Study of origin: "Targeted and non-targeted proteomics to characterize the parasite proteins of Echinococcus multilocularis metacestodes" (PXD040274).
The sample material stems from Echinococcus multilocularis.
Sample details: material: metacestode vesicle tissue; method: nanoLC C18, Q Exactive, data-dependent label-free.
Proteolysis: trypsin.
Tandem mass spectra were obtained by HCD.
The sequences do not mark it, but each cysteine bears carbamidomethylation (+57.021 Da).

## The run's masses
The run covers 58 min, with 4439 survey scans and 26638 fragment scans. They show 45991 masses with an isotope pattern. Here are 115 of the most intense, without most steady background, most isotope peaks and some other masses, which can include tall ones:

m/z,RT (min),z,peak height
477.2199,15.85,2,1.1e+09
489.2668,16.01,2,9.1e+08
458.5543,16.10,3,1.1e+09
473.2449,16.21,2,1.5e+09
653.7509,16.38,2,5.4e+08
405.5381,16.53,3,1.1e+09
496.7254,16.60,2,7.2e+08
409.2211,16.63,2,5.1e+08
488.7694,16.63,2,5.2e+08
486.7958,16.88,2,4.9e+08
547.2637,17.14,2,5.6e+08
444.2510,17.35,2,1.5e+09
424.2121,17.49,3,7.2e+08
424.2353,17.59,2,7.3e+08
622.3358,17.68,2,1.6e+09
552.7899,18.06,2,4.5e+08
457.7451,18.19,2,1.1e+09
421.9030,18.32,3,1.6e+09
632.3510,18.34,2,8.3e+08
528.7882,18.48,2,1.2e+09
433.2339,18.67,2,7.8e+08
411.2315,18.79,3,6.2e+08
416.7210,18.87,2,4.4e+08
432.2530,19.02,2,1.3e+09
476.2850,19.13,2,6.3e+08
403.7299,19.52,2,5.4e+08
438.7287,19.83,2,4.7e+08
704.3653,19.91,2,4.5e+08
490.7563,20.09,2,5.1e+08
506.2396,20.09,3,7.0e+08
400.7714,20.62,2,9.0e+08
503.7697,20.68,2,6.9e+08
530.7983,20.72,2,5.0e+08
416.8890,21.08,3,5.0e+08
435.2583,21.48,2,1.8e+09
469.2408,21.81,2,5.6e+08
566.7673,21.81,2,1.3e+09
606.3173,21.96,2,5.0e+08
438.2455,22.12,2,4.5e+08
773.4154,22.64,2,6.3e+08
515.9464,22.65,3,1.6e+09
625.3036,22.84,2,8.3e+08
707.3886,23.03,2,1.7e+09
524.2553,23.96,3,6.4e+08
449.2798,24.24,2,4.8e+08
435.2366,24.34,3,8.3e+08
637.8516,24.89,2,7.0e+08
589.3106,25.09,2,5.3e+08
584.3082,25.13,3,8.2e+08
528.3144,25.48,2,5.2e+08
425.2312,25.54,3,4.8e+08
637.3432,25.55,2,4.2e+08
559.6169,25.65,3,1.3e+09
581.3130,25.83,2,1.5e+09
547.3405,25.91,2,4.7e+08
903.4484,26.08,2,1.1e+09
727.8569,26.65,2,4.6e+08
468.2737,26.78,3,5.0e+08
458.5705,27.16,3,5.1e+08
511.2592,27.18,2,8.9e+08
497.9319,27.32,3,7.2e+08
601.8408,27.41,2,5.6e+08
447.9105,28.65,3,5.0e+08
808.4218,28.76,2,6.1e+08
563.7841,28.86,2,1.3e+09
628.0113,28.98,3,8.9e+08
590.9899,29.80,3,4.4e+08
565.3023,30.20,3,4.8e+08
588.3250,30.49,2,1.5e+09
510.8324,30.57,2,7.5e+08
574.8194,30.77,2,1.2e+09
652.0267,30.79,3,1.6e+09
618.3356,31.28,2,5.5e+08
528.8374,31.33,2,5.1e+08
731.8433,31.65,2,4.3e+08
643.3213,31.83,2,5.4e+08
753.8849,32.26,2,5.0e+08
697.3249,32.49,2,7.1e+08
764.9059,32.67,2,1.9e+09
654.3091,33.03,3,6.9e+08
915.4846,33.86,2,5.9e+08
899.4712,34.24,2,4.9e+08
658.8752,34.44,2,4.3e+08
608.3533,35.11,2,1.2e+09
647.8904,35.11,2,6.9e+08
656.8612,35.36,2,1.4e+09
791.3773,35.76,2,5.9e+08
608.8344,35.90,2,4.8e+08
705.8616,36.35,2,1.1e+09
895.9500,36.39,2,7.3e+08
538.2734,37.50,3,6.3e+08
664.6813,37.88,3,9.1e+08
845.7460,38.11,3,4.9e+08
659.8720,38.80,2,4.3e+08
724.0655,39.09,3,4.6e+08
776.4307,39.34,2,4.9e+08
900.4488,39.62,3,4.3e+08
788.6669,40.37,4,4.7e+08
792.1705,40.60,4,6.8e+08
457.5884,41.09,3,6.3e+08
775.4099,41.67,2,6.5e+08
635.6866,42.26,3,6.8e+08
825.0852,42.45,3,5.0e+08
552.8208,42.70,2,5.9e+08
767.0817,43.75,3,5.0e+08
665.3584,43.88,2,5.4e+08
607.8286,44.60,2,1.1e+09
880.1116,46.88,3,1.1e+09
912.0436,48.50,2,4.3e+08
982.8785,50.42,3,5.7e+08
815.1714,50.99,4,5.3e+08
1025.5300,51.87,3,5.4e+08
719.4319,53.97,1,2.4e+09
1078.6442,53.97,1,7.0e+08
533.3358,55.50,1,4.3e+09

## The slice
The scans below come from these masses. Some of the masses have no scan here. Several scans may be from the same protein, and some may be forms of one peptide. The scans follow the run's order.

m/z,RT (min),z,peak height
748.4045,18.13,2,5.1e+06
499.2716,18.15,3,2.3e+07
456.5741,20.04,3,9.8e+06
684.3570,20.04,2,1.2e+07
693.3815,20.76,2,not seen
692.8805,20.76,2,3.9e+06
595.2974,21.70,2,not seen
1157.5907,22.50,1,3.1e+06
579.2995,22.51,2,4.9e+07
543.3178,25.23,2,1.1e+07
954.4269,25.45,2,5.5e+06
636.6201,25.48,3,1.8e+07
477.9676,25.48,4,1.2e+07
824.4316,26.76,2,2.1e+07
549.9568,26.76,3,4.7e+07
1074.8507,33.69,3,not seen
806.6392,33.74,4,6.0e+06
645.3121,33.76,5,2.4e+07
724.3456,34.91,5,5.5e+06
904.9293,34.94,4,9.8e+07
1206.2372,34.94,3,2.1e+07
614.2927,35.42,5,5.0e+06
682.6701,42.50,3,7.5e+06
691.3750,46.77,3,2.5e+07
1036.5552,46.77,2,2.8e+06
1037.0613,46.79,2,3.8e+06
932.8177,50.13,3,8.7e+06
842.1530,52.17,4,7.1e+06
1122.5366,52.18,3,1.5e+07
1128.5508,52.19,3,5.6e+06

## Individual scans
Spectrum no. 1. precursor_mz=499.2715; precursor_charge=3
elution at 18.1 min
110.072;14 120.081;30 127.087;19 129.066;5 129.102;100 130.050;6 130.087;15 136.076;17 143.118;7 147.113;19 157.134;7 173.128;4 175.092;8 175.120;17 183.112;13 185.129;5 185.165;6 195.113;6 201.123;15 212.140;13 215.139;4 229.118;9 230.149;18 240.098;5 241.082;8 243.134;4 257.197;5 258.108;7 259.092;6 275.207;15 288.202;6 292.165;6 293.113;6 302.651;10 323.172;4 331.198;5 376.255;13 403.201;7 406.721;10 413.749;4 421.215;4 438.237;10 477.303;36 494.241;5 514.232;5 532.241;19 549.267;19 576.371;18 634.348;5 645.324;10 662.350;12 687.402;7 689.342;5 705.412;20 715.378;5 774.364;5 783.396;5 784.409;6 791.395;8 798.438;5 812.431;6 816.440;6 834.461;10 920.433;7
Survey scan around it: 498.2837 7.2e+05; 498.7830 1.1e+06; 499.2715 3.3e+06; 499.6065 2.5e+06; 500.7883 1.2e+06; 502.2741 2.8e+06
First choice: KYEQLEEVTTKK (99%)
Protein: Spectrin alpha actinin (EmuJ_000151600, A0A087VZH0)
Fragment annotation:
  129.102 y1-H2O
  130.087 y1-NH3
  136.076 immonium Y
  147.113 y1
  173.128 int. VT-CO
  183.112 int. VT-H2O
  201.123 int. VT
  215.139 int. LE-CO
  229.118 int. EV
  230.149 y4-H2O++
  240.098 int. EQ-H2O
  241.082 int. EE-H2O
  243.134 int. LE
  257.197 y2-H2O
  258.108 int. EQ
  259.092 int. EE
  275.207 y2
  292.165 b2
  293.113 int. YE
  331.198 int. TTK
  376.255 y3
  403.201 b3-H2O
  477.303 y4
  532.241 b4-NH3
  549.267 b4
  576.371 y5
  645.324 b5-NH3
  662.350 b5
  687.402 y6-H2O
  705.412 y6
  774.364 b6-NH3
  791.395 b6
  816.440 y7-H2O
  834.461 y7
  920.433 b7

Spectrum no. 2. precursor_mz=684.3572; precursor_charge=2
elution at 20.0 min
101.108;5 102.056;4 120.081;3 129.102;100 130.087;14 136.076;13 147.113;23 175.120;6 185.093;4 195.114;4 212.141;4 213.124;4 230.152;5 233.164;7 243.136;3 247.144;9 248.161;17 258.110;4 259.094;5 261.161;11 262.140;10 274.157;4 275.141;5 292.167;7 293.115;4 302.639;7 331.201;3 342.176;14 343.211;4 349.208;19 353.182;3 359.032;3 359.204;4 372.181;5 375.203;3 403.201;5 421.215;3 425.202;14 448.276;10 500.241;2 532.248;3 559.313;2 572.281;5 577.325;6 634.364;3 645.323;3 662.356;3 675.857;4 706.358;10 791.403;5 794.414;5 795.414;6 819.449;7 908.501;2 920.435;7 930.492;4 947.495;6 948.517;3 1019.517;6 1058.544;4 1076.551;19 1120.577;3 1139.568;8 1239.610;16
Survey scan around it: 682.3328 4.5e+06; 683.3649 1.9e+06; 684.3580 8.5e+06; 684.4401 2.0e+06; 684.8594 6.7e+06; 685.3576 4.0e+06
Compared with scan 1, the neutral mass is about 128.09 Da lighter. Recurring here: scan 1's b2, b5, b6, b7 and y1. Moved by the same mass: scan 1's y3 to 248.161 (y2 here), y4 to 349.208 (y3 here), y5 to 448.276 (y4 here), y6 to 577.325 (y5 here), y7 to 706.358 (y6 here).
First choice: KYEQLEEVTTK (99%)
Protein: Spectrin alpha actinin (EmuJ_000151600, A0A087VZH0)
Fragment annotation:
  101.108 a1
  102.056 immonium E
  129.102 y1-H2O
  130.087 y1-NH3
  136.076 immonium Y
  147.113 y1
  230.152 y2-H2O
  243.136 int. LE
  248.161 y2
  258.110 int. EQ
  259.094 int. EE
  274.157 b2-H2O
  275.141 b2-NH3
  292.167 b2
  293.115 int. YE
  331.201 y3-H2O
  349.208 y3
  372.181 int. LEE
  403.201 b3-H2O
  421.215 b3
  448.276 y4
  532.248 b4-NH3
  559.313 y5-H2O
  577.325 y5
  645.323 b5-NH3
  662.356 b5
  706.358 y6
  791.403 b6
  819.449 y7
  920.435 b7
  930.492 y8-NH3
  947.495 y8
  1019.517 b8
  1058.544 y9-H2O
  1076.551 y9
  1239.610 y10

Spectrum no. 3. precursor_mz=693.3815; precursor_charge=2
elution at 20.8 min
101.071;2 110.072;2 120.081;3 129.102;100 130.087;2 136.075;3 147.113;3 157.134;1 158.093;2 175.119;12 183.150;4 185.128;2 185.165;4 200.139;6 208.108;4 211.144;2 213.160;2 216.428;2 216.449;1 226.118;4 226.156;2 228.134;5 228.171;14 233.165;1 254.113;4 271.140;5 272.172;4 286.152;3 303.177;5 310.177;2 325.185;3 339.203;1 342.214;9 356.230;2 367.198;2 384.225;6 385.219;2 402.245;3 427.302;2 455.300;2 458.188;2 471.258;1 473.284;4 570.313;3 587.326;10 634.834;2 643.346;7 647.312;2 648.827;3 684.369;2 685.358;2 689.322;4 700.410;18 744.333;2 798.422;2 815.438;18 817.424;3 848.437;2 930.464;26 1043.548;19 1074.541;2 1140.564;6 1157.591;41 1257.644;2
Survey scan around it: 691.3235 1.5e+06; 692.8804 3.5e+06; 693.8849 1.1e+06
First choice: VKNLDDINAVQR picked at isotope +1 (99%)
Protein: Spectrin alpha actinin (EmuJ_000151600, A0A087VZH0)
Fragment annotation:
  101.071 immonium Q
  158.093 y1-NH3
  175.119 y1
  200.139 int. NL-CO
  211.144 b2-NH3
  228.134 int. NL
  228.171 b2
  286.152 y2-NH3
  303.177 y2
  325.185 b3-NH3
  342.214 b3
  356.230 int. KNL
  385.219 y3-NH3
  402.245 y3
  427.302 a4
  455.300 b4
  458.188 int. NLDD
  471.258 int. KNLD
  473.284 y4
  587.326 y5
  634.834 y11-NH3++
  643.346 y11++
  684.369 precursor-NH3++
  685.358 b6
  700.410 y6
  815.438 y7
  930.464 y8
  1043.548 y9
  1140.564 y10-NH3
  1157.591 y10

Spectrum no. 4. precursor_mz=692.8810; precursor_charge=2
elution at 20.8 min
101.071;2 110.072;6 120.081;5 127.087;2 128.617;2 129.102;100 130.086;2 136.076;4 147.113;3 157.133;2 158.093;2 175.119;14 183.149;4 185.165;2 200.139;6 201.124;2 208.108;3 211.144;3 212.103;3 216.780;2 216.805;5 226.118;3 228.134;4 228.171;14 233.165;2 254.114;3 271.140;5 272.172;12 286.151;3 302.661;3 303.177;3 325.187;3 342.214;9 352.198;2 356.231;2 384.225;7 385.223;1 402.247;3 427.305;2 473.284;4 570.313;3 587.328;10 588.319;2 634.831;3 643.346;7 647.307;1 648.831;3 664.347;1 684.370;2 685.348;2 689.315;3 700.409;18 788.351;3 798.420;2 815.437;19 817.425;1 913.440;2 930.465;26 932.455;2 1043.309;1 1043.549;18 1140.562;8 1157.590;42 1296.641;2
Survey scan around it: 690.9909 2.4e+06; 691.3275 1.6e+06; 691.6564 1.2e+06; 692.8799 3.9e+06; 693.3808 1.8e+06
First choice: VKNLDDINAVQR (99%)
Protein: Spectrin alpha actinin (EmuJ_000151600, A0A087VZH0)
Fragment annotation:
  101.071 immonium Q
  158.093 y1-NH3
  175.119 y1
  200.139 int. NL-CO
  211.144 b2-NH3
  228.134 int. NL
  228.171 b2
  286.151 y2-NH3
  303.177 y2
  325.187 b3-NH3
  342.214 b3
  356.231 int. KNL
  385.223 y3-NH3
  402.247 y3
  473.284 y4
  587.328 y5
  634.831 y11-NH3++
  643.346 y11++
  684.370 precursor-NH3++
  685.348 b6
  700.409 y6
  815.437 y7
  913.440 y8-NH3
  930.465 y8
  1043.549 y9
  1140.562 y10-NH3
  1157.590 y10

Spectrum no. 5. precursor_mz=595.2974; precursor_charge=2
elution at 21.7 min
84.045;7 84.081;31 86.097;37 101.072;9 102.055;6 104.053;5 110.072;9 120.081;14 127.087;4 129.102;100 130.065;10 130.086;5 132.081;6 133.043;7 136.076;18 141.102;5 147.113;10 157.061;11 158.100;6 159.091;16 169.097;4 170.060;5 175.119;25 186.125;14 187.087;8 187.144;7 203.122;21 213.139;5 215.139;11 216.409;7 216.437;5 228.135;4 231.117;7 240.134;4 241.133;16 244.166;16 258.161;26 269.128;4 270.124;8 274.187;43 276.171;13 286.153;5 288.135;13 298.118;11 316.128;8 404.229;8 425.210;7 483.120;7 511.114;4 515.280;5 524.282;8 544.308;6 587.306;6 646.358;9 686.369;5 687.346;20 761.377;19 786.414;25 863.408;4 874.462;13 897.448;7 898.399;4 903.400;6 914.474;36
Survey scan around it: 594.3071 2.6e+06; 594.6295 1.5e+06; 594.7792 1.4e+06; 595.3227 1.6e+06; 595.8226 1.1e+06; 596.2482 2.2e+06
First choice: EWIDEKDVR (99%)
Protein: Spectrin alpha actinin (EmuJ_000151600, A0A087VZH0)
Fragment annotation:
  84.045 immonium E-H2O
  84.081 immonium K-NH3
  86.097 immonium L/I
  102.055 a1
  159.091 immonium W
  175.119 y1
  274.187 y2
  288.135 a2
  298.118 b2-H2O
  316.128 b2
  761.377 y6
  874.462 y7
  898.399 b7-H2O

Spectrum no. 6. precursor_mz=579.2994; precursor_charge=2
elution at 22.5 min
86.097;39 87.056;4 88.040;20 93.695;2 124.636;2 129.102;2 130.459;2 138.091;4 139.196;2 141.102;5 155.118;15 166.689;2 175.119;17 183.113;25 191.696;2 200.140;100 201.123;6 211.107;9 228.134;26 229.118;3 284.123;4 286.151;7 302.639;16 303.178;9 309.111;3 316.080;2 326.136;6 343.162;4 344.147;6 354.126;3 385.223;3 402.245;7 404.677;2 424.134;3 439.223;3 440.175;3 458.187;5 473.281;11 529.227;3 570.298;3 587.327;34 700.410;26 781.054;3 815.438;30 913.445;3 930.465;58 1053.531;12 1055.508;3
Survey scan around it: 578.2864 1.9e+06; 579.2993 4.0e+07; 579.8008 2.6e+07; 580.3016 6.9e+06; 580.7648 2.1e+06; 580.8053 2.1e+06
Compared with scan 4, this peptide measures about 227.16 Da lighter. The peaks in common include that scan's y1, y2, y3, y4, y5, y6, y7 and y8. Moved by the same mass: scan 4's b6 to 458.187 (b4 here).
First choice: NLDDINAVQR (99%)
Protein: Spectrin alpha actinin (EmuJ_000151600, A0A087VZH0)
Fragment annotation:
  86.097 immonium L/I
  87.056 a1
  88.040 immonium D
  175.119 y1
  200.140 a2
  201.123 int. LD-CO
  211.107 b2-NH3
  228.134 b2
  229.118 int. LD
  286.151 y2-NH3
  303.178 y2
  326.136 b3-NH3
  343.162 b3
  344.147 int. LDD
  385.223 y3-NH3
  402.245 y3
  440.175 b4-H2O
  458.187 b4
  473.281 y4
  570.298 precursor-H2O++
  587.327 y5
  700.410 y6
  815.438 y7
  913.445 y8-NH3
  930.465 y8

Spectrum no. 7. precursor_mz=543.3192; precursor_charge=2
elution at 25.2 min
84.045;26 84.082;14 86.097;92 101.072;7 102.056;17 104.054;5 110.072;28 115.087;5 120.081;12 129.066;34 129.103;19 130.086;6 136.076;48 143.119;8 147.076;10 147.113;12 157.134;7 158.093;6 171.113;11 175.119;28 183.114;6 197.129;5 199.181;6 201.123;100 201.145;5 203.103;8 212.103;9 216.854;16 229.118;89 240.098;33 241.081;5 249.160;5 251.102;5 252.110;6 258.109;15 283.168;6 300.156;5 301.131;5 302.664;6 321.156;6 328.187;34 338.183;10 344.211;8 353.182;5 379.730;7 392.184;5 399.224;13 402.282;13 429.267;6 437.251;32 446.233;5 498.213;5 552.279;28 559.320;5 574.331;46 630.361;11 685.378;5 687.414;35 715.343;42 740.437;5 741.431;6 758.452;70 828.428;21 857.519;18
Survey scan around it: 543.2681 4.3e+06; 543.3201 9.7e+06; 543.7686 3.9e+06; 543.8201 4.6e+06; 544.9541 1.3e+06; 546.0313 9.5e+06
First choice: DLVALGDRVK (99%)
Protein: Spectrin alpha actinin (EmuJ_000151600, A0A087VZH0)
Fragment annotation:
  84.082 immonium K-NH3
  86.097 immonium L/I
  129.103 y1-H2O
  130.086 y1-NH3
  143.119 int. VA-CO
  147.113 y1
  171.113 int. VA
  201.123 a2
  229.118 b2
  328.187 b3
  344.211 y6++
  379.730 y7++
  399.224 b4
  402.282 y3
  429.267 y8++
  574.331 y5
  687.414 y6
  740.437 y7-H2O
  741.431 y7-NH3
  758.452 y7
  857.519 y8
Looks chimeric with: EQIYDVYR, 2+, precursor 543.27. Ions: y1 175.119, b2 258.109, y2 338.183, y3 437.251, y4 552.279, y5 715.343, y6 828.428

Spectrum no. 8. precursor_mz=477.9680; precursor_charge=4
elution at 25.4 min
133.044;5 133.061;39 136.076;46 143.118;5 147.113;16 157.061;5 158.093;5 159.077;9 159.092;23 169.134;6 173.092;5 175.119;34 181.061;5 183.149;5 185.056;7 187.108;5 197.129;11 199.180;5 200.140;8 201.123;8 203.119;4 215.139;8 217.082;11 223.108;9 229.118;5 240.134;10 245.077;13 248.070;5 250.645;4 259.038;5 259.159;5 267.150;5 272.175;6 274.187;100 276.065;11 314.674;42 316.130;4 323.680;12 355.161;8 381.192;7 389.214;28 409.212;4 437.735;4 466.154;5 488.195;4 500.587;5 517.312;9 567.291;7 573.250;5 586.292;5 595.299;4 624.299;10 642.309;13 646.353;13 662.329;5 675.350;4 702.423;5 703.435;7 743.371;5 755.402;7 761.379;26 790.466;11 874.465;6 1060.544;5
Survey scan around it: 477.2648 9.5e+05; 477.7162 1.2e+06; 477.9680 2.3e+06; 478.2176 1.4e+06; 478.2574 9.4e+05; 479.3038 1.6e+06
First choice: DCDEAKEWIDEKDVR picked at isotope +1 (99%)
Protein: Spectrin alpha actinin (EmuJ_000151600, A0A087VZH0)
Fragment annotation:
  133.044 immonium C(cam)
  158.093 y1-NH3
  159.092 immonium W
  175.119 y1
  200.140 int. AK
  201.123 int. ID-CO
  217.082 int. DE-CO
  229.118 int. ID
  245.077 int. DE
  248.070 a2
  250.645 y4-NH3++
  259.159 y4++
  274.187 y2
  276.065 b2
  314.674 y5-H2O++
  316.130 int. EW
  323.680 y5++
  381.192 y6++
  389.214 y3
  437.735 y7++
  488.195 int. DEKD
  517.312 y4
  586.292 y9-H2O++
  595.299 y9++
  646.353 y5
  743.371 y6-H2O
  761.379 y6
  874.465 y7
  1060.544 y8

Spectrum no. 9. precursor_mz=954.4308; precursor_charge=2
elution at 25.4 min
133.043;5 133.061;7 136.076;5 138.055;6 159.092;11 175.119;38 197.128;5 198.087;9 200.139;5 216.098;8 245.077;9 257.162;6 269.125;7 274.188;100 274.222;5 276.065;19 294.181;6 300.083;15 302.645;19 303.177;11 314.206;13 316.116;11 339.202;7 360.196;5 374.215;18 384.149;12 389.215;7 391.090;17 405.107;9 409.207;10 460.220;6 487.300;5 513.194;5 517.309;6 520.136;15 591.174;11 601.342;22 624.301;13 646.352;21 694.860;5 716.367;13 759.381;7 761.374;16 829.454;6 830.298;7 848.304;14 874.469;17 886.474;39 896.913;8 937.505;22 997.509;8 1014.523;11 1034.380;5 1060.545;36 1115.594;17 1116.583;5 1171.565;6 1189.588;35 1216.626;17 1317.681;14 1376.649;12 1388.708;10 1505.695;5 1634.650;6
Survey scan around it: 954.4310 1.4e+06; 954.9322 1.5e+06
Compared with scan 5, this peptide measures about 718.27 Da heavier. The peaks in common include scan 5's y1, y2, y6 and y7. Moved by the same mass: scan 5's b2 to 1034.380 (b8 here).
First choice: DCDEAKEWIDEKDVR (99%)
Protein: Spectrin alpha actinin (EmuJ_000151600, A0A087VZH0)
Fragment annotation:
  133.043 immonium C(cam)
  159.092 immonium W
  175.119 y1
  200.139 int. AK
  245.077 int. DE
  257.162 y2-NH3
  274.188 y2
  276.065 b2
  316.116 int. DEA
  389.215 y3
  391.090 b3
  405.107 int. CDE
  517.309 y4
  520.136 b4
  591.174 b5
  646.352 y5
  694.860 y11++
  759.381 y12++
  761.374 y6
  830.298 b7-H2O
  848.304 b7
  874.469 y7
  896.913 y14++
  1034.380 b8
  1060.545 y8
  1171.565 y9-H2O
  1189.588 y9
  1317.681 y10
  1388.708 y11
  1634.650 b13

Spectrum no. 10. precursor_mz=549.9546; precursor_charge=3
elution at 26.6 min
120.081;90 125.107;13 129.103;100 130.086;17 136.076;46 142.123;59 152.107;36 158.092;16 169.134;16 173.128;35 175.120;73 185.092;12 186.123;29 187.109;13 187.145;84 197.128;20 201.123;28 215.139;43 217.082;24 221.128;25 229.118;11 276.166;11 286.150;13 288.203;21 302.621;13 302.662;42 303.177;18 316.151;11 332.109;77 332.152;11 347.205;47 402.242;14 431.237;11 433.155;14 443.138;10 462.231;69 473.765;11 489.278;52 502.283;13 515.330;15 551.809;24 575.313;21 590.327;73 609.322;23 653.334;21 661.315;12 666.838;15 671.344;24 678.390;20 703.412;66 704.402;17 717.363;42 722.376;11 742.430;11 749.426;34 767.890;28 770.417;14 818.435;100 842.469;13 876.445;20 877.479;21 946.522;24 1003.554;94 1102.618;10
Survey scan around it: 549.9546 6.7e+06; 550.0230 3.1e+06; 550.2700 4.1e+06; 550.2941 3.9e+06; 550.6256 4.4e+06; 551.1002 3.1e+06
First choice: LTTDDVGKDLTSVQR (99%)
Protein: Spectrin alpha actinin (EmuJ_000151600, A0A087VZH0)
Fragment annotation:
  158.092 y1-NH3
  175.120 y1
  186.123 int. GK
  187.109 int. SV
  187.145 a2
  197.128 b2-H2O
  201.123 int. DL-CO
  215.139 b2
  217.082 int. TD
  229.118 int. DL
  286.150 y2-NH3
  303.177 y2
  332.109 int. TDD
  402.242 y3
  433.155 int. TTDD
  473.765 y8++
  489.278 y4
  502.283 y9++
  551.809 y10++
  590.327 y5
  609.322 y11++
  666.838 y12++
  703.412 y6
  717.363 y13++
  767.890 y14++
  818.435 y7
  946.522 y8
  1003.554 y9
  1102.618 y10

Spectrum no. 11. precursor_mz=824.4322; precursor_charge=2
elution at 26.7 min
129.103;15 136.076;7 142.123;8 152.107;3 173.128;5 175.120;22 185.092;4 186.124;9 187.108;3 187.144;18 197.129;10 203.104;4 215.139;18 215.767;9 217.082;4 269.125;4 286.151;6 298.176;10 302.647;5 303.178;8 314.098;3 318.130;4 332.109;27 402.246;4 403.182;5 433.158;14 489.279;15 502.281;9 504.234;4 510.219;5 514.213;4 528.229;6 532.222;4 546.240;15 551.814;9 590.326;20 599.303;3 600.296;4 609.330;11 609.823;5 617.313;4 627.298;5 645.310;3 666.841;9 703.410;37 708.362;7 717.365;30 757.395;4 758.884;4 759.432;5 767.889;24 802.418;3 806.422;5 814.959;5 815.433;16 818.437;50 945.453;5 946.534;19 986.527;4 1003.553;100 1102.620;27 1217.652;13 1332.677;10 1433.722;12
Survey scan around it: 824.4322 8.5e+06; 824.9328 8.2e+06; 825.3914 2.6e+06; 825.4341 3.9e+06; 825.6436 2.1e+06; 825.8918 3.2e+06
Same neutral mass as scan 10, in a different charge state and at about the same time. Recurring here: scan 10's y9, y9++, y10, y10++, y11++, y12++, y13++ and y14++.
First choice: LTTDDVGKDLTSVQR (99%)
Protein: Spectrin alpha actinin (EmuJ_000151600, A0A087VZH0)
Fragment annotation:
  175.120 y1
  185.092 int. TT-H2O
  186.124 int. GK
  187.108 int. SV
  187.144 a2
  197.129 b2-H2O
  203.104 int. TT
  215.139 b2
  217.082 int. TD
  286.151 y2-NH3
  298.176 b3-H2O
  303.178 y2
  314.098 int. TDD-H2O
  318.130 int. TTD
  332.109 int. TDD
  402.246 y3
  433.158 int. TTDD
  489.279 y4
  502.281 y9++
  528.229 b5-H2O
  546.240 b5
  551.814 y10++
  590.326 y5
  609.330 y11++
  617.313 a6
  627.298 b6-H2O
  645.310 b6
  666.841 y12++
  703.410 y6
  708.362 y13-H2O++
  717.365 y13++
  758.884 y14-H2O++
  767.889 y14++
  815.433 precursor-H2O++
  818.437 y7
  945.453 b9
  946.534 y8
  986.527 y9-NH3
  1003.553 y9
  1102.620 y10
  1217.652 y11
  1332.677 y12
  1433.722 y13

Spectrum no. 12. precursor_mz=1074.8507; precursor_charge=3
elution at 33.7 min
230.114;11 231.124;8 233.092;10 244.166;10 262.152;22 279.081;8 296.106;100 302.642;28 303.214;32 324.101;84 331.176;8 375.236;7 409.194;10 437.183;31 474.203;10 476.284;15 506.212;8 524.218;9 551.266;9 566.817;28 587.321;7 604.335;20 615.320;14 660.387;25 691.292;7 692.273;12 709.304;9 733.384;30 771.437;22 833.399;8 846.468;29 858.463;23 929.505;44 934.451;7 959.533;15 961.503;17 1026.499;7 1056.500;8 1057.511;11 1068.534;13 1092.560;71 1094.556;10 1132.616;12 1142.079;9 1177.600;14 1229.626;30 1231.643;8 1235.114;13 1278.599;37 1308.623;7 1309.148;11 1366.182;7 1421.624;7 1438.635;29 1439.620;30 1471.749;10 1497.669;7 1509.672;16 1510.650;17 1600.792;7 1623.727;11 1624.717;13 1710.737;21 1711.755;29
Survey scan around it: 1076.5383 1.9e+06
First choice: AGTFDNFDAFGHELVENKHYASPEIEKR picked at isotope +1 (98%)
Protein: Spectrin alpha actinin (EmuJ_000151600, A0A087VZH0)
Fragment annotation:
  230.114 b3
  303.214 y2
  474.203 b5-H2O
  615.320 y10++
  771.437 y6
  858.463 y7
  929.505 y8
  1056.500 b19-H2O++
  1068.534 y18++
  1092.560 y9
  1142.079 y19++
  1177.600 y20++
  1229.626 y10
  1235.114 y21++
  1308.623 y22++
  1471.749 y12
  1600.792 y13

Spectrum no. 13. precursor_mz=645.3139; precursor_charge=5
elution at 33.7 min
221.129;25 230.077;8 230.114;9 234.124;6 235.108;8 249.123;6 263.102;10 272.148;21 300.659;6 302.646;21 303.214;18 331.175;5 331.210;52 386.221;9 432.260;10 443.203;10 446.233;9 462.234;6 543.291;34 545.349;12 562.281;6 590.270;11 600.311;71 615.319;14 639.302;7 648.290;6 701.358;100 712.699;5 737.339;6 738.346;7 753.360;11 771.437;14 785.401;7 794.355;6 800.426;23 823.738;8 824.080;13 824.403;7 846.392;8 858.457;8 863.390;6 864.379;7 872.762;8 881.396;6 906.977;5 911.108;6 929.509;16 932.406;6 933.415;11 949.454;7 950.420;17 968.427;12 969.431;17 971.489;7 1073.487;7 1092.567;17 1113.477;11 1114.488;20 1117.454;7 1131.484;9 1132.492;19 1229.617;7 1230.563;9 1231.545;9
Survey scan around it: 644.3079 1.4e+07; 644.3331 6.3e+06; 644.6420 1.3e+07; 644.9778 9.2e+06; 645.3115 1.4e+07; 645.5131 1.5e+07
First choice: AGTFDNFDAFGHELVENKHYASPEIEKR picked at isotope +1 (95%)
Protein: Spectrin alpha actinin (EmuJ_000151600, A0A087VZH0)
Fragment annotation:
  230.114 b3
  303.214 y2
  386.221 y6++
  432.260 y3
  545.349 y4
  615.319 y10++
  712.699 y18+++
  771.437 y6
  785.401 y20+++
  823.738 y21+++
  824.080 y21+++ isotope
  858.457 y7
  872.762 y22+++
  906.977 y15++
  929.509 y8
  971.489 y16++
  1092.567 y9
  1229.617 y10

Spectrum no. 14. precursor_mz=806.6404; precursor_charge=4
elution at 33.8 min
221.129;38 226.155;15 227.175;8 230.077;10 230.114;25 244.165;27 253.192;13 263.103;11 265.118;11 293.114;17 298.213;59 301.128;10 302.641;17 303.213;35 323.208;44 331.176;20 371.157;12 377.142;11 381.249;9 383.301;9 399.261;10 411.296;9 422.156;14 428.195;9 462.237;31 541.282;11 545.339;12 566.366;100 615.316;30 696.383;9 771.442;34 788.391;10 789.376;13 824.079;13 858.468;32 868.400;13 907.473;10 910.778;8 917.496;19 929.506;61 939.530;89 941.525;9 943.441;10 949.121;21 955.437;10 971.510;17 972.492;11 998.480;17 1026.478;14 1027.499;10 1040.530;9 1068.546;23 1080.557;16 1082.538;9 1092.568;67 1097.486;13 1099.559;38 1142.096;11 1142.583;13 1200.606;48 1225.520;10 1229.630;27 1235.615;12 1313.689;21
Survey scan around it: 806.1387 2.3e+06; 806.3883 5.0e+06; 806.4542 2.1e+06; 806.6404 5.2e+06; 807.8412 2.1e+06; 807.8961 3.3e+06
First choice: AGTFDNFDAFGHELVENKHYASPEIEKR picked at isotope +2 (85%); else anything else (15%)
Protein: Spectrin alpha actinin (EmuJ_000151600, A0A087VZH0)
Fragment annotation:
  230.114 b3
  303.213 y2
  545.339 y4
  615.316 y10++
  771.442 y6
  858.468 y7
  910.778 y23+++
  929.506 y8
  949.121 y24+++
  971.510 y16++
  1068.546 y18++
  1092.568 y9
  1142.096 y19++
  1229.630 y10

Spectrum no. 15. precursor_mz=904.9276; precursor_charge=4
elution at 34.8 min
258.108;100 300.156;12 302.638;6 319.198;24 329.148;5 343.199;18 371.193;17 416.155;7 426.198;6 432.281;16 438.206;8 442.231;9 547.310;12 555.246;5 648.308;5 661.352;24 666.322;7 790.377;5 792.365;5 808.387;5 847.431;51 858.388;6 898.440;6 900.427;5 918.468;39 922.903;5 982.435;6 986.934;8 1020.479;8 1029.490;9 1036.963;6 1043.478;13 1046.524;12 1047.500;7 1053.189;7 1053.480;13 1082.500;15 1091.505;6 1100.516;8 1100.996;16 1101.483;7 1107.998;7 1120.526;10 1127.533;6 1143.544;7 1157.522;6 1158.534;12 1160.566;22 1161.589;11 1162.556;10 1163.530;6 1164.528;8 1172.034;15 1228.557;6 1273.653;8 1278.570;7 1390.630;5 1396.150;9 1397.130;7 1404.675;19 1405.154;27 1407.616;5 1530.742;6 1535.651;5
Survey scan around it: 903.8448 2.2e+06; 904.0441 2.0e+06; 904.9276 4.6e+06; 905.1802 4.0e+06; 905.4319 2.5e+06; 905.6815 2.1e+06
First choice: AADLAQTHPQEAEGICQHQEQINQAWNDLTAK picked at isotope +1 (99%)
Protein: Spectrin alpha actinin (EmuJ_000151600, A0A087VZH0)
Fragment annotation:
  258.108 b3
  300.156 int. ADL
  319.198 y3
  329.148 int. QEA
  343.199 a4
  371.193 b4
  416.155 int. WND
  426.198 int. PQEA
  432.281 y4
  438.206 int. AQTH
  442.231 b5
  547.310 y5
  661.352 y6
  790.377 b8-H2O
  808.387 b8
  847.431 y7
  898.440 y15++
  900.427 precursor-NH3++++
  918.468 y8
  1029.490 y9-NH3
  1043.478 b19++
  1046.524 y9
  1082.500 y28+++
  1107.998 b20++
  1127.533 y19++
  1143.544 y10-NH3
  1158.534 y30+++
  1160.566 y10
  1162.556 b11
  1163.530 b21-NH3++
  1172.034 b21++
  1228.557 b22++
  1273.653 y11
  1396.150 y24-NH3++
  1404.675 y24++
  1530.742 y13

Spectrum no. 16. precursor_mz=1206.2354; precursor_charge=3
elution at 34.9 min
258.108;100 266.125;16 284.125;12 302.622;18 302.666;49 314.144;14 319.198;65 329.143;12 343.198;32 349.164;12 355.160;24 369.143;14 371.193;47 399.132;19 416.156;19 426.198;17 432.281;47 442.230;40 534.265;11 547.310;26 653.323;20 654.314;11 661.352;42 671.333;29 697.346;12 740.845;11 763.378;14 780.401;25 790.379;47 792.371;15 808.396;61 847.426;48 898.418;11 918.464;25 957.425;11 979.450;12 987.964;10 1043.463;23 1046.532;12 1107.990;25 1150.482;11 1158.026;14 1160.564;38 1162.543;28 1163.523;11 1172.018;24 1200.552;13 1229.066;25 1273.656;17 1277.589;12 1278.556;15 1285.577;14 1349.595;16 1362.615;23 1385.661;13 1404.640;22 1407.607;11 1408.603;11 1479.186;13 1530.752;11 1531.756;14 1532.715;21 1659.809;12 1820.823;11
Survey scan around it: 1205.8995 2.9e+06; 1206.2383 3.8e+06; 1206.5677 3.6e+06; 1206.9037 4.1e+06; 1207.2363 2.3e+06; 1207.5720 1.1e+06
First choice: AADLAQTHPQEAEGICQHQEQINQAWNDLTAK picked at isotope +1 (99%)
Protein: Spectrin alpha actinin (EmuJ_000151600, A0A087VZH0)
Fragment annotation:
  258.108 b3
  266.125 int. QH
  314.144 int. NQA
  319.198 y3
  329.143 int. QEA
  343.198 a4
  355.160 int. PQE
  371.193 b4
  416.156 int. WND
  426.198 int. PQEA
  432.281 y4
  442.230 b5
  547.310 y5
  653.323 b7-H2O
  654.314 b7-NH3
  661.352 y6
  671.333 b7
  780.401 a8
  790.379 b8-H2O
  808.396 b8
  847.426 y7
  918.464 y8
  979.450 b18++
  1043.463 b19++
  1046.532 y9
  1107.990 b20++
  1160.564 y10
  1162.543 b11
  1163.523 b21-NH3++
  1172.018 b21++
  1273.656 y11
  1285.577 b23++
  1349.595 b24++
  1362.615 b13
  1404.640 y24++
  1530.752 y13
  1531.756 y13 isotope
  1532.715 b15
  1820.823 b17

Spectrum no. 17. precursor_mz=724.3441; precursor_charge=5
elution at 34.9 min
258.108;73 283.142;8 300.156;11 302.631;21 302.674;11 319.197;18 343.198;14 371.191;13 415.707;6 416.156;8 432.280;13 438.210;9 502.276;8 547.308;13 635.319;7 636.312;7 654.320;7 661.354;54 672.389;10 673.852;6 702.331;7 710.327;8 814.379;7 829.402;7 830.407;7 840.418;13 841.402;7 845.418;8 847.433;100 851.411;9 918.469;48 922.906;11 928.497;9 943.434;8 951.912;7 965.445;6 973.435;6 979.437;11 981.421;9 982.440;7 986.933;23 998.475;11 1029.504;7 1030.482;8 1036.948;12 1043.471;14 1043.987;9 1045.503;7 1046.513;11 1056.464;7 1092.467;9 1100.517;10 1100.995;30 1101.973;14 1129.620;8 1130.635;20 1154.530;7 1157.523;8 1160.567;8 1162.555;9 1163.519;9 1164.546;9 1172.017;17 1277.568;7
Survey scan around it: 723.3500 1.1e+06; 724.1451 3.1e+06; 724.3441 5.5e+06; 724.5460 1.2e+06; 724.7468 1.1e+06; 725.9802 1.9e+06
First choice: AADLAQTHPQEAEGICQHQEQINQAWNDLTAK picked at isotope +2 (98%)
Protein: Spectrin alpha actinin (EmuJ_000151600, A0A087VZH0)
Fragment annotation:
  258.108 b3
  300.156 int. ADL
  319.197 y3
  343.198 a4
  371.191 b4
  415.707 y7-NH3++
  416.156 int. WND
  432.280 y4
  438.210 int. AQTH
  547.308 y5
  661.354 y6
  710.327 b14++
  830.407 y7-NH3
  847.433 y7
  918.469 y8
  979.437 b18++
  982.440 y25+++
  1029.504 y9-NH3
  1043.471 b19++
  1046.513 y9
  1160.567 y10
  1162.555 b11
  1163.519 b21-NH3++
  1172.017 b21++

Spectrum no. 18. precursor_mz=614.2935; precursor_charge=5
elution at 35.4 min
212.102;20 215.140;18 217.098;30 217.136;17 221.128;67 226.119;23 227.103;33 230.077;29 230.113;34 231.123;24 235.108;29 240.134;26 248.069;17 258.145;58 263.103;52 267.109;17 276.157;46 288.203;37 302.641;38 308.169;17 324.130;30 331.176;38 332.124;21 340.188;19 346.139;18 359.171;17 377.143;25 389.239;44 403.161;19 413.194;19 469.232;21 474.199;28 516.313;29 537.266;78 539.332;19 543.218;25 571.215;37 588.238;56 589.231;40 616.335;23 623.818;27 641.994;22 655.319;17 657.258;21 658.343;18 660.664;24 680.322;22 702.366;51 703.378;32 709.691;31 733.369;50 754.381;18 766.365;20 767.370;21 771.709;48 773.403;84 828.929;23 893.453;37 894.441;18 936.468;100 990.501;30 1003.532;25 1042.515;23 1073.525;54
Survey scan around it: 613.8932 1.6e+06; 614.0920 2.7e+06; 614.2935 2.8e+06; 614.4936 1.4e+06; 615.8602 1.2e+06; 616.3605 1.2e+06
First choice: AGTFDNFDAFGHELVENKHYASPEIEK picked at isotope +2 (98%)
Protein: Spectrin alpha actinin (EmuJ_000151600, A0A087VZH0)
Fragment annotation:
  212.102 b3-H2O
  227.103 int. PE
  230.077 int. DN
  230.113 b3
  235.108 int. YA
  258.145 y2-H2O
  263.103 int. FD
  267.109 int. HE
  276.157 y2
  308.169 y5++
  324.130 int. GHE
  340.188 int. PEI
  359.171 b4-H2O
  377.143 int. FDN
  389.239 y3
  413.194 int. AFGH
  469.232 int. PEIE
  474.199 b5-H2O
  537.266 y9++
  588.238 b6-H2O
  589.231 b6-NH3
  660.664 y17+++
  702.366 y6
  709.691 y18+++
  733.369 y19+++
  771.709 y20+++
  773.403 y7
  828.929 y14++
  893.453 y15++
  936.468 y8
  990.501 y17++
  1073.525 y9

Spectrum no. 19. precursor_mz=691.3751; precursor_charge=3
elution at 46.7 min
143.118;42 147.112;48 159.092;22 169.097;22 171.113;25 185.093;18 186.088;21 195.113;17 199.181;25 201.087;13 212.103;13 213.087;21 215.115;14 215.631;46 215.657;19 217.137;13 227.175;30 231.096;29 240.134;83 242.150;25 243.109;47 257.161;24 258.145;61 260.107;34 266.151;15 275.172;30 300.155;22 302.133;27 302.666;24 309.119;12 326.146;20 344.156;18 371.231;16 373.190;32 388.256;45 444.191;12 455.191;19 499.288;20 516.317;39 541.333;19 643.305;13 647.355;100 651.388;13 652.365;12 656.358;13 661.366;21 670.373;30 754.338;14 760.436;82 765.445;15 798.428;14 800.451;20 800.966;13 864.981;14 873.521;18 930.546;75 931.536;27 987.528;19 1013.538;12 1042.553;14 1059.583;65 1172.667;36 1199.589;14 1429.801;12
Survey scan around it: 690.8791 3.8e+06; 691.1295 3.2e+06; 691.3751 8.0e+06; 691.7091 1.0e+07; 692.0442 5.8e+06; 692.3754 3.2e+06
First choice: GGQTEAVEKIEGIIMQLQK (99%)
Protein: Spectrin alpha actinin (EmuJ_000151600, A0A087VZH0)
Fragment annotation:
  143.118 int. AV-CO
  147.112 y1
  171.113 int. AV
  186.088 int. GQ
  199.181 int. II-CO
  201.087 int. EA
  213.087 int. TE-H2O
  215.115 a3
  227.175 int. II
  231.096 int. TE
  242.150 int. QL
  243.109 b3
  257.161 y2-H2O
  258.145 y2-NH3
  260.107 int. MQ
  275.172 y2
  300.155 int. EAV
  302.133 int. TEA
  326.146 b4-H2O
  344.156 b4
  371.231 y3-NH3
  373.190 int. IMQ
  388.256 y3
  455.191 b5-H2O
  499.288 y4-NH3
  516.317 y4
  643.305 b7
  647.355 y5
  754.338 b8-H2O
  760.436 y6
  800.451 y14++
  864.981 y15++
  873.521 y7
  930.546 y8
  1013.538 b10
  1042.553 y9-NH3
  1059.583 y9
  1172.667 y10
  1199.589 b12
  1429.801 y12

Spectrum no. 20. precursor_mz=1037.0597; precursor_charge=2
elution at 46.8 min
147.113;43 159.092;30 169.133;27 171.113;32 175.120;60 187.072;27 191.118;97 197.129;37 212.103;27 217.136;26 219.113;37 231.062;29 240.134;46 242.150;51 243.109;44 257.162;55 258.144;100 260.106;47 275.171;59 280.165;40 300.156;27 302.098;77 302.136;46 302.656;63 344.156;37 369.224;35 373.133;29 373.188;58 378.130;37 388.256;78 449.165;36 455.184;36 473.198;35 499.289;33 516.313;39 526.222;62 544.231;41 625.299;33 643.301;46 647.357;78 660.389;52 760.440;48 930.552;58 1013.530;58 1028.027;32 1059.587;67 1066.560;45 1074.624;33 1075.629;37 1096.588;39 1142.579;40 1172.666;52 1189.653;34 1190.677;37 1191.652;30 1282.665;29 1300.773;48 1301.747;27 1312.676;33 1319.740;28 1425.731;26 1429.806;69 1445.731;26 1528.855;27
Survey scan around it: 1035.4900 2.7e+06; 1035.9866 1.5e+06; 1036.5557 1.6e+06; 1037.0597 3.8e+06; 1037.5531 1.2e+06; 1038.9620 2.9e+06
First choice: GGQTEAVEKIEGIIMQLQK picked at isotope +1 (99%)
Protein: Spectrin alpha actinin (EmuJ_000151600, A0A087VZH0)
Fragment annotation:
  147.113 y1
  171.113 int. AV
  187.072 int. EG
  242.150 int. QL
  243.109 b3
  257.162 y2-H2O
  258.144 y2-NH3
  260.106 int. MQ
  275.171 y2
  300.156 int. EAV
  302.136 int. TEA
  344.156 b4
  373.188 int. IMQ
  388.256 y3
  455.184 b5-H2O
  473.198 b5
  499.289 y4-NH3
  516.313 y4
  526.222 b6-H2O
  544.231 b6
  625.299 b7-H2O
  643.301 b7
  647.357 y5
  760.440 y6
  930.552 y8
  1013.530 b10
  1028.027 precursor-NH3++
  1059.587 y9
  1142.579 b11
  1172.666 y10
  1300.773 y11
  1312.676 b13
  1429.806 y12
  1528.855 y13

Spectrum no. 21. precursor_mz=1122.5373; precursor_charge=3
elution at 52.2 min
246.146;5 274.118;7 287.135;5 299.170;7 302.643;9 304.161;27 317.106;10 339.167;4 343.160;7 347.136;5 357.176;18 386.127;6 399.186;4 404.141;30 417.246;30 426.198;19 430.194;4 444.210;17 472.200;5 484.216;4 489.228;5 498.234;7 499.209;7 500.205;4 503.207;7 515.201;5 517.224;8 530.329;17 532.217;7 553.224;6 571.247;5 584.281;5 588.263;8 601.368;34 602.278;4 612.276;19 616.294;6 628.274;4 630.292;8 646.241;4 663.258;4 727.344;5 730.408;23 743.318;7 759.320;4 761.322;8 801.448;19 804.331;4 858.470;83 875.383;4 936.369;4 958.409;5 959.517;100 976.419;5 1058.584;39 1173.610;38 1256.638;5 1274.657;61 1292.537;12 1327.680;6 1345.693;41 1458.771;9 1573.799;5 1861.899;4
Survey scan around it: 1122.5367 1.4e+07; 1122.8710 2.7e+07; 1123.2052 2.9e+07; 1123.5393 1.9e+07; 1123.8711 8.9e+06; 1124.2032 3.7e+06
First choice: DLQSWMNTMNALVSSNDLATDVTGAEALIER (99%)
Protein: Spectrin alpha actinin (EmuJ_000151600, A0A087VZH0)
Fragment annotation:
  274.118 int. SW
  287.135 y2-NH3
  299.170 int. NAL
  304.161 y2
  339.167 b3-H2O
  343.160 int. NDL
  347.136 int. MNT
  357.176 b3
  404.141 int. SSND
  417.246 y3
  426.198 b4-H2O
  430.194 int. SNDL
  444.210 b4
  530.329 y4
  601.368 y5
  612.276 b5-H2O
  630.292 b5
  730.408 y6
  743.318 b6-H2O
  761.322 b6
  801.448 y7
  858.470 y8
  958.409 b8-H2O
  959.517 y9
  976.419 b8
  1058.584 y10
  1173.610 y11
  1256.638 y12-H2O
  1274.657 y12
  1292.537 b11
  1327.680 y13-H2O
  1345.693 y13
  1458.771 y14
  1573.799 y15
  1861.899 y18

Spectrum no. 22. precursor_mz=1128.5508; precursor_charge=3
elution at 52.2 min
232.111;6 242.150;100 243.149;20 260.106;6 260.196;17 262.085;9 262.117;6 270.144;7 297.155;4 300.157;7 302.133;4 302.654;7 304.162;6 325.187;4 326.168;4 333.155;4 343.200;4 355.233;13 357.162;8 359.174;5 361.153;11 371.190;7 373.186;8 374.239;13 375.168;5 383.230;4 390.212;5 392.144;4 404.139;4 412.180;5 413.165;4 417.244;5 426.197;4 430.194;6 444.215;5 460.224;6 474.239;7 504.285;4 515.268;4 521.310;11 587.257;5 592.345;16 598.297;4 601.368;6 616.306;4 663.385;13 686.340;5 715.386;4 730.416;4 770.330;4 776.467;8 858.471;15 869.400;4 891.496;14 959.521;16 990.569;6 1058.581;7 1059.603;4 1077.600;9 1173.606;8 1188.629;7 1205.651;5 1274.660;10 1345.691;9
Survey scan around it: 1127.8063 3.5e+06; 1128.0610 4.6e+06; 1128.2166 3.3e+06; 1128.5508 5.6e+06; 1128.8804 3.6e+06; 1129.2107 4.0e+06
First choice: DLQSWM(+15.99)NTMNALVSSNDLATDVTGAEALIER picked at isotope +2 (40%); else DLQSWMNTM(+15.99)NALVSSNDLATDVTGAEALIER picked at isotope +2 (35%); else anything else (25%)
Localization is not certain.
Protein: Spectrin alpha actinin (EmuJ_000151600, A0A087VZH0), if the peptide is right
Fragment annotation, assuming the first:
  304.162 y2
  417.244 y3
  426.197 b4-H2O
  444.215 b4
  601.368 y5
  730.416 y6
  858.471 y8
  959.521 y9
  1058.581 y10
  1173.606 y11
  1274.660 y12
  1345.691 y13

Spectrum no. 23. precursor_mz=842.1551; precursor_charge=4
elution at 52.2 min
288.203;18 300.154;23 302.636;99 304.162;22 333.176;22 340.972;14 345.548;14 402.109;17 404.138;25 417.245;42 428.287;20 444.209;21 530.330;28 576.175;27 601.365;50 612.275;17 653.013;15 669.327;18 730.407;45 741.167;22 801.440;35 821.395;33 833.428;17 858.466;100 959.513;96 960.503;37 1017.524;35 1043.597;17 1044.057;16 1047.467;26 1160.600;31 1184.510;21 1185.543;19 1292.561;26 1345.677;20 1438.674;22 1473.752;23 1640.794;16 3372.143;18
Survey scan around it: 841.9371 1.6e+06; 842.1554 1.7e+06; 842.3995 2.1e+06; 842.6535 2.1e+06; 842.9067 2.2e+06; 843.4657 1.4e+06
Same neutral mass as scan 21, at another charge and at about the same time. The peaks in common include that scan's y3, y4, y5, y6, y7, y8, y9 and y13.
First choice: DLQSWMNTMNALVSSNDLATDVTGAEALIER (90%)
Protein: Spectrin alpha actinin (EmuJ_000151600, A0A087VZH0)
Fragment annotation:
  300.154 int. DLA
  304.162 y2
  404.138 int. SSND
  417.245 y3
  444.209 b4
  530.330 y4
  601.365 y5
  612.275 b5-H2O
  730.407 y6
  801.440 y7
  858.466 y8
  959.513 y9
  1345.677 y13

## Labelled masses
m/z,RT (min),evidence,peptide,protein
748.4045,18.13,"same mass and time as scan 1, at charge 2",KYEQLEEVTTKK,Spectrin alpha actinin (A0A087VZH0)
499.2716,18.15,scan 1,KYEQLEEVTTKK,Spectrin alpha actinin (A0A087VZH0)
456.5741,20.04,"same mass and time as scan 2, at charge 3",KYEQLEEVTTK,Spectrin alpha actinin (A0A087VZH0)
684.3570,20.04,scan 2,KYEQLEEVTTK,Spectrin alpha actinin (A0A087VZH0)
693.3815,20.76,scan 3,VKNLDDINAVQR picked at isotope +1,Spectrin alpha actinin (A0A087VZH0)
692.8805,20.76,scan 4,VKNLDDINAVQR,Spectrin alpha actinin (A0A087VZH0)
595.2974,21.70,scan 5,EWIDEKDVR,Spectrin alpha actinin (A0A087VZH0)
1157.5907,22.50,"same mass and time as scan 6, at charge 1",NLDDINAVQR,Spectrin alpha actinin (A0A087VZH0)
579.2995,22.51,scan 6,NLDDINAVQR,Spectrin alpha actinin (A0A087VZH0)
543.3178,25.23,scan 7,DLVALGDRVK,Spectrin alpha actinin (A0A087VZH0)
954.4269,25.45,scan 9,DCDEAKEWIDEKDVR,Spectrin alpha actinin (A0A087VZH0)
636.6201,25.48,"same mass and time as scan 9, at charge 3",DCDEAKEWIDEKDVR,Spectrin alpha actinin (A0A087VZH0)
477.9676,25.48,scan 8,DCDEAKEWIDEKDVR picked at isotope +1,Spectrin alpha actinin (A0A087VZH0)
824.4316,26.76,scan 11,LTTDDVGKDLTSVQR,Spectrin alpha actinin (A0A087VZH0)
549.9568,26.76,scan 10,LTTDDVGKDLTSVQR,Spectrin alpha actinin (A0A087VZH0)
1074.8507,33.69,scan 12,AGTFDNFDAFGHELVENKHYASPEIEKR picked at isotope +1,Spectrin alpha actinin (A0A087VZH0)
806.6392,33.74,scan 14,AGTFDNFDAFGHELVENKHYASPEIEKR picked at isotope +2,Spectrin alpha actinin (A0A087VZH0)
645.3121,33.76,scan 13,AGTFDNFDAFGHELVENKHYASPEIEKR picked at isotope +1,Spectrin alpha actinin (A0A087VZH0)
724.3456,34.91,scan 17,AADLAQTHPQEAEGICQHQEQINQAWNDLTAK picked at isotope +2,Spectrin alpha actinin (A0A087VZH0)
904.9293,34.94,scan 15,AADLAQTHPQEAEGICQHQEQINQAWNDLTAK picked at isotope +1,Spectrin alpha actinin (A0A087VZH0)
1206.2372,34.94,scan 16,AADLAQTHPQEAEGICQHQEQINQAWNDLTAK picked at isotope +1,Spectrin alpha actinin (A0A087VZH0)
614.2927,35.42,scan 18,AGTFDNFDAFGHELVENKHYASPEIEK picked at isotope +2,Spectrin alpha actinin (A0A087VZH0)
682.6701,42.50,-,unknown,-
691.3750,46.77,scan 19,GGQTEAVEKIEGIIMQLQK,Spectrin alpha actinin (A0A087VZH0)
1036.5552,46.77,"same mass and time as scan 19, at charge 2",GGQTEAVEKIEGIIMQLQK,Spectrin alpha actinin (A0A087VZH0)
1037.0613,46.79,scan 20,GGQTEAVEKIEGIIMQLQK picked at isotope +1,Spectrin alpha actinin (A0A087VZH0)
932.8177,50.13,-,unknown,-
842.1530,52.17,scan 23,DLQSWMNTMNALVSSNDLATDVTGAEALIER,Spectrin alpha actinin (A0A087VZH0)
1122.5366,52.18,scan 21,DLQSWMNTMNALVSSNDLATDVTGAEALIER,Spectrin alpha actinin (A0A087VZH0)
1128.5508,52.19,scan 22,DLQSWM(+15.99)NTMNALVSSNDLATDVTGAEALIER picked at isotope +2 (only a guess),"Spectrin alpha actinin (A0A087VZH0), if the peptide is right"

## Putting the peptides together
- Scans 1, 2, 3, 4, 5, 6, 7, 8, 9, 10, 11, 12, 13, 14, 15, 16, 17, 18, 19, 20, 21 and 23: 13 peptides of Spectrin alpha actinin (EmuJ_000151600, A0A087VZH0). These scans cover residues 1157-1199, 1203-1232, 1243-1252, 1258-1289, 1312-1342 and 1354-1381 of its 2430 residues. Scan 22 may belong here too.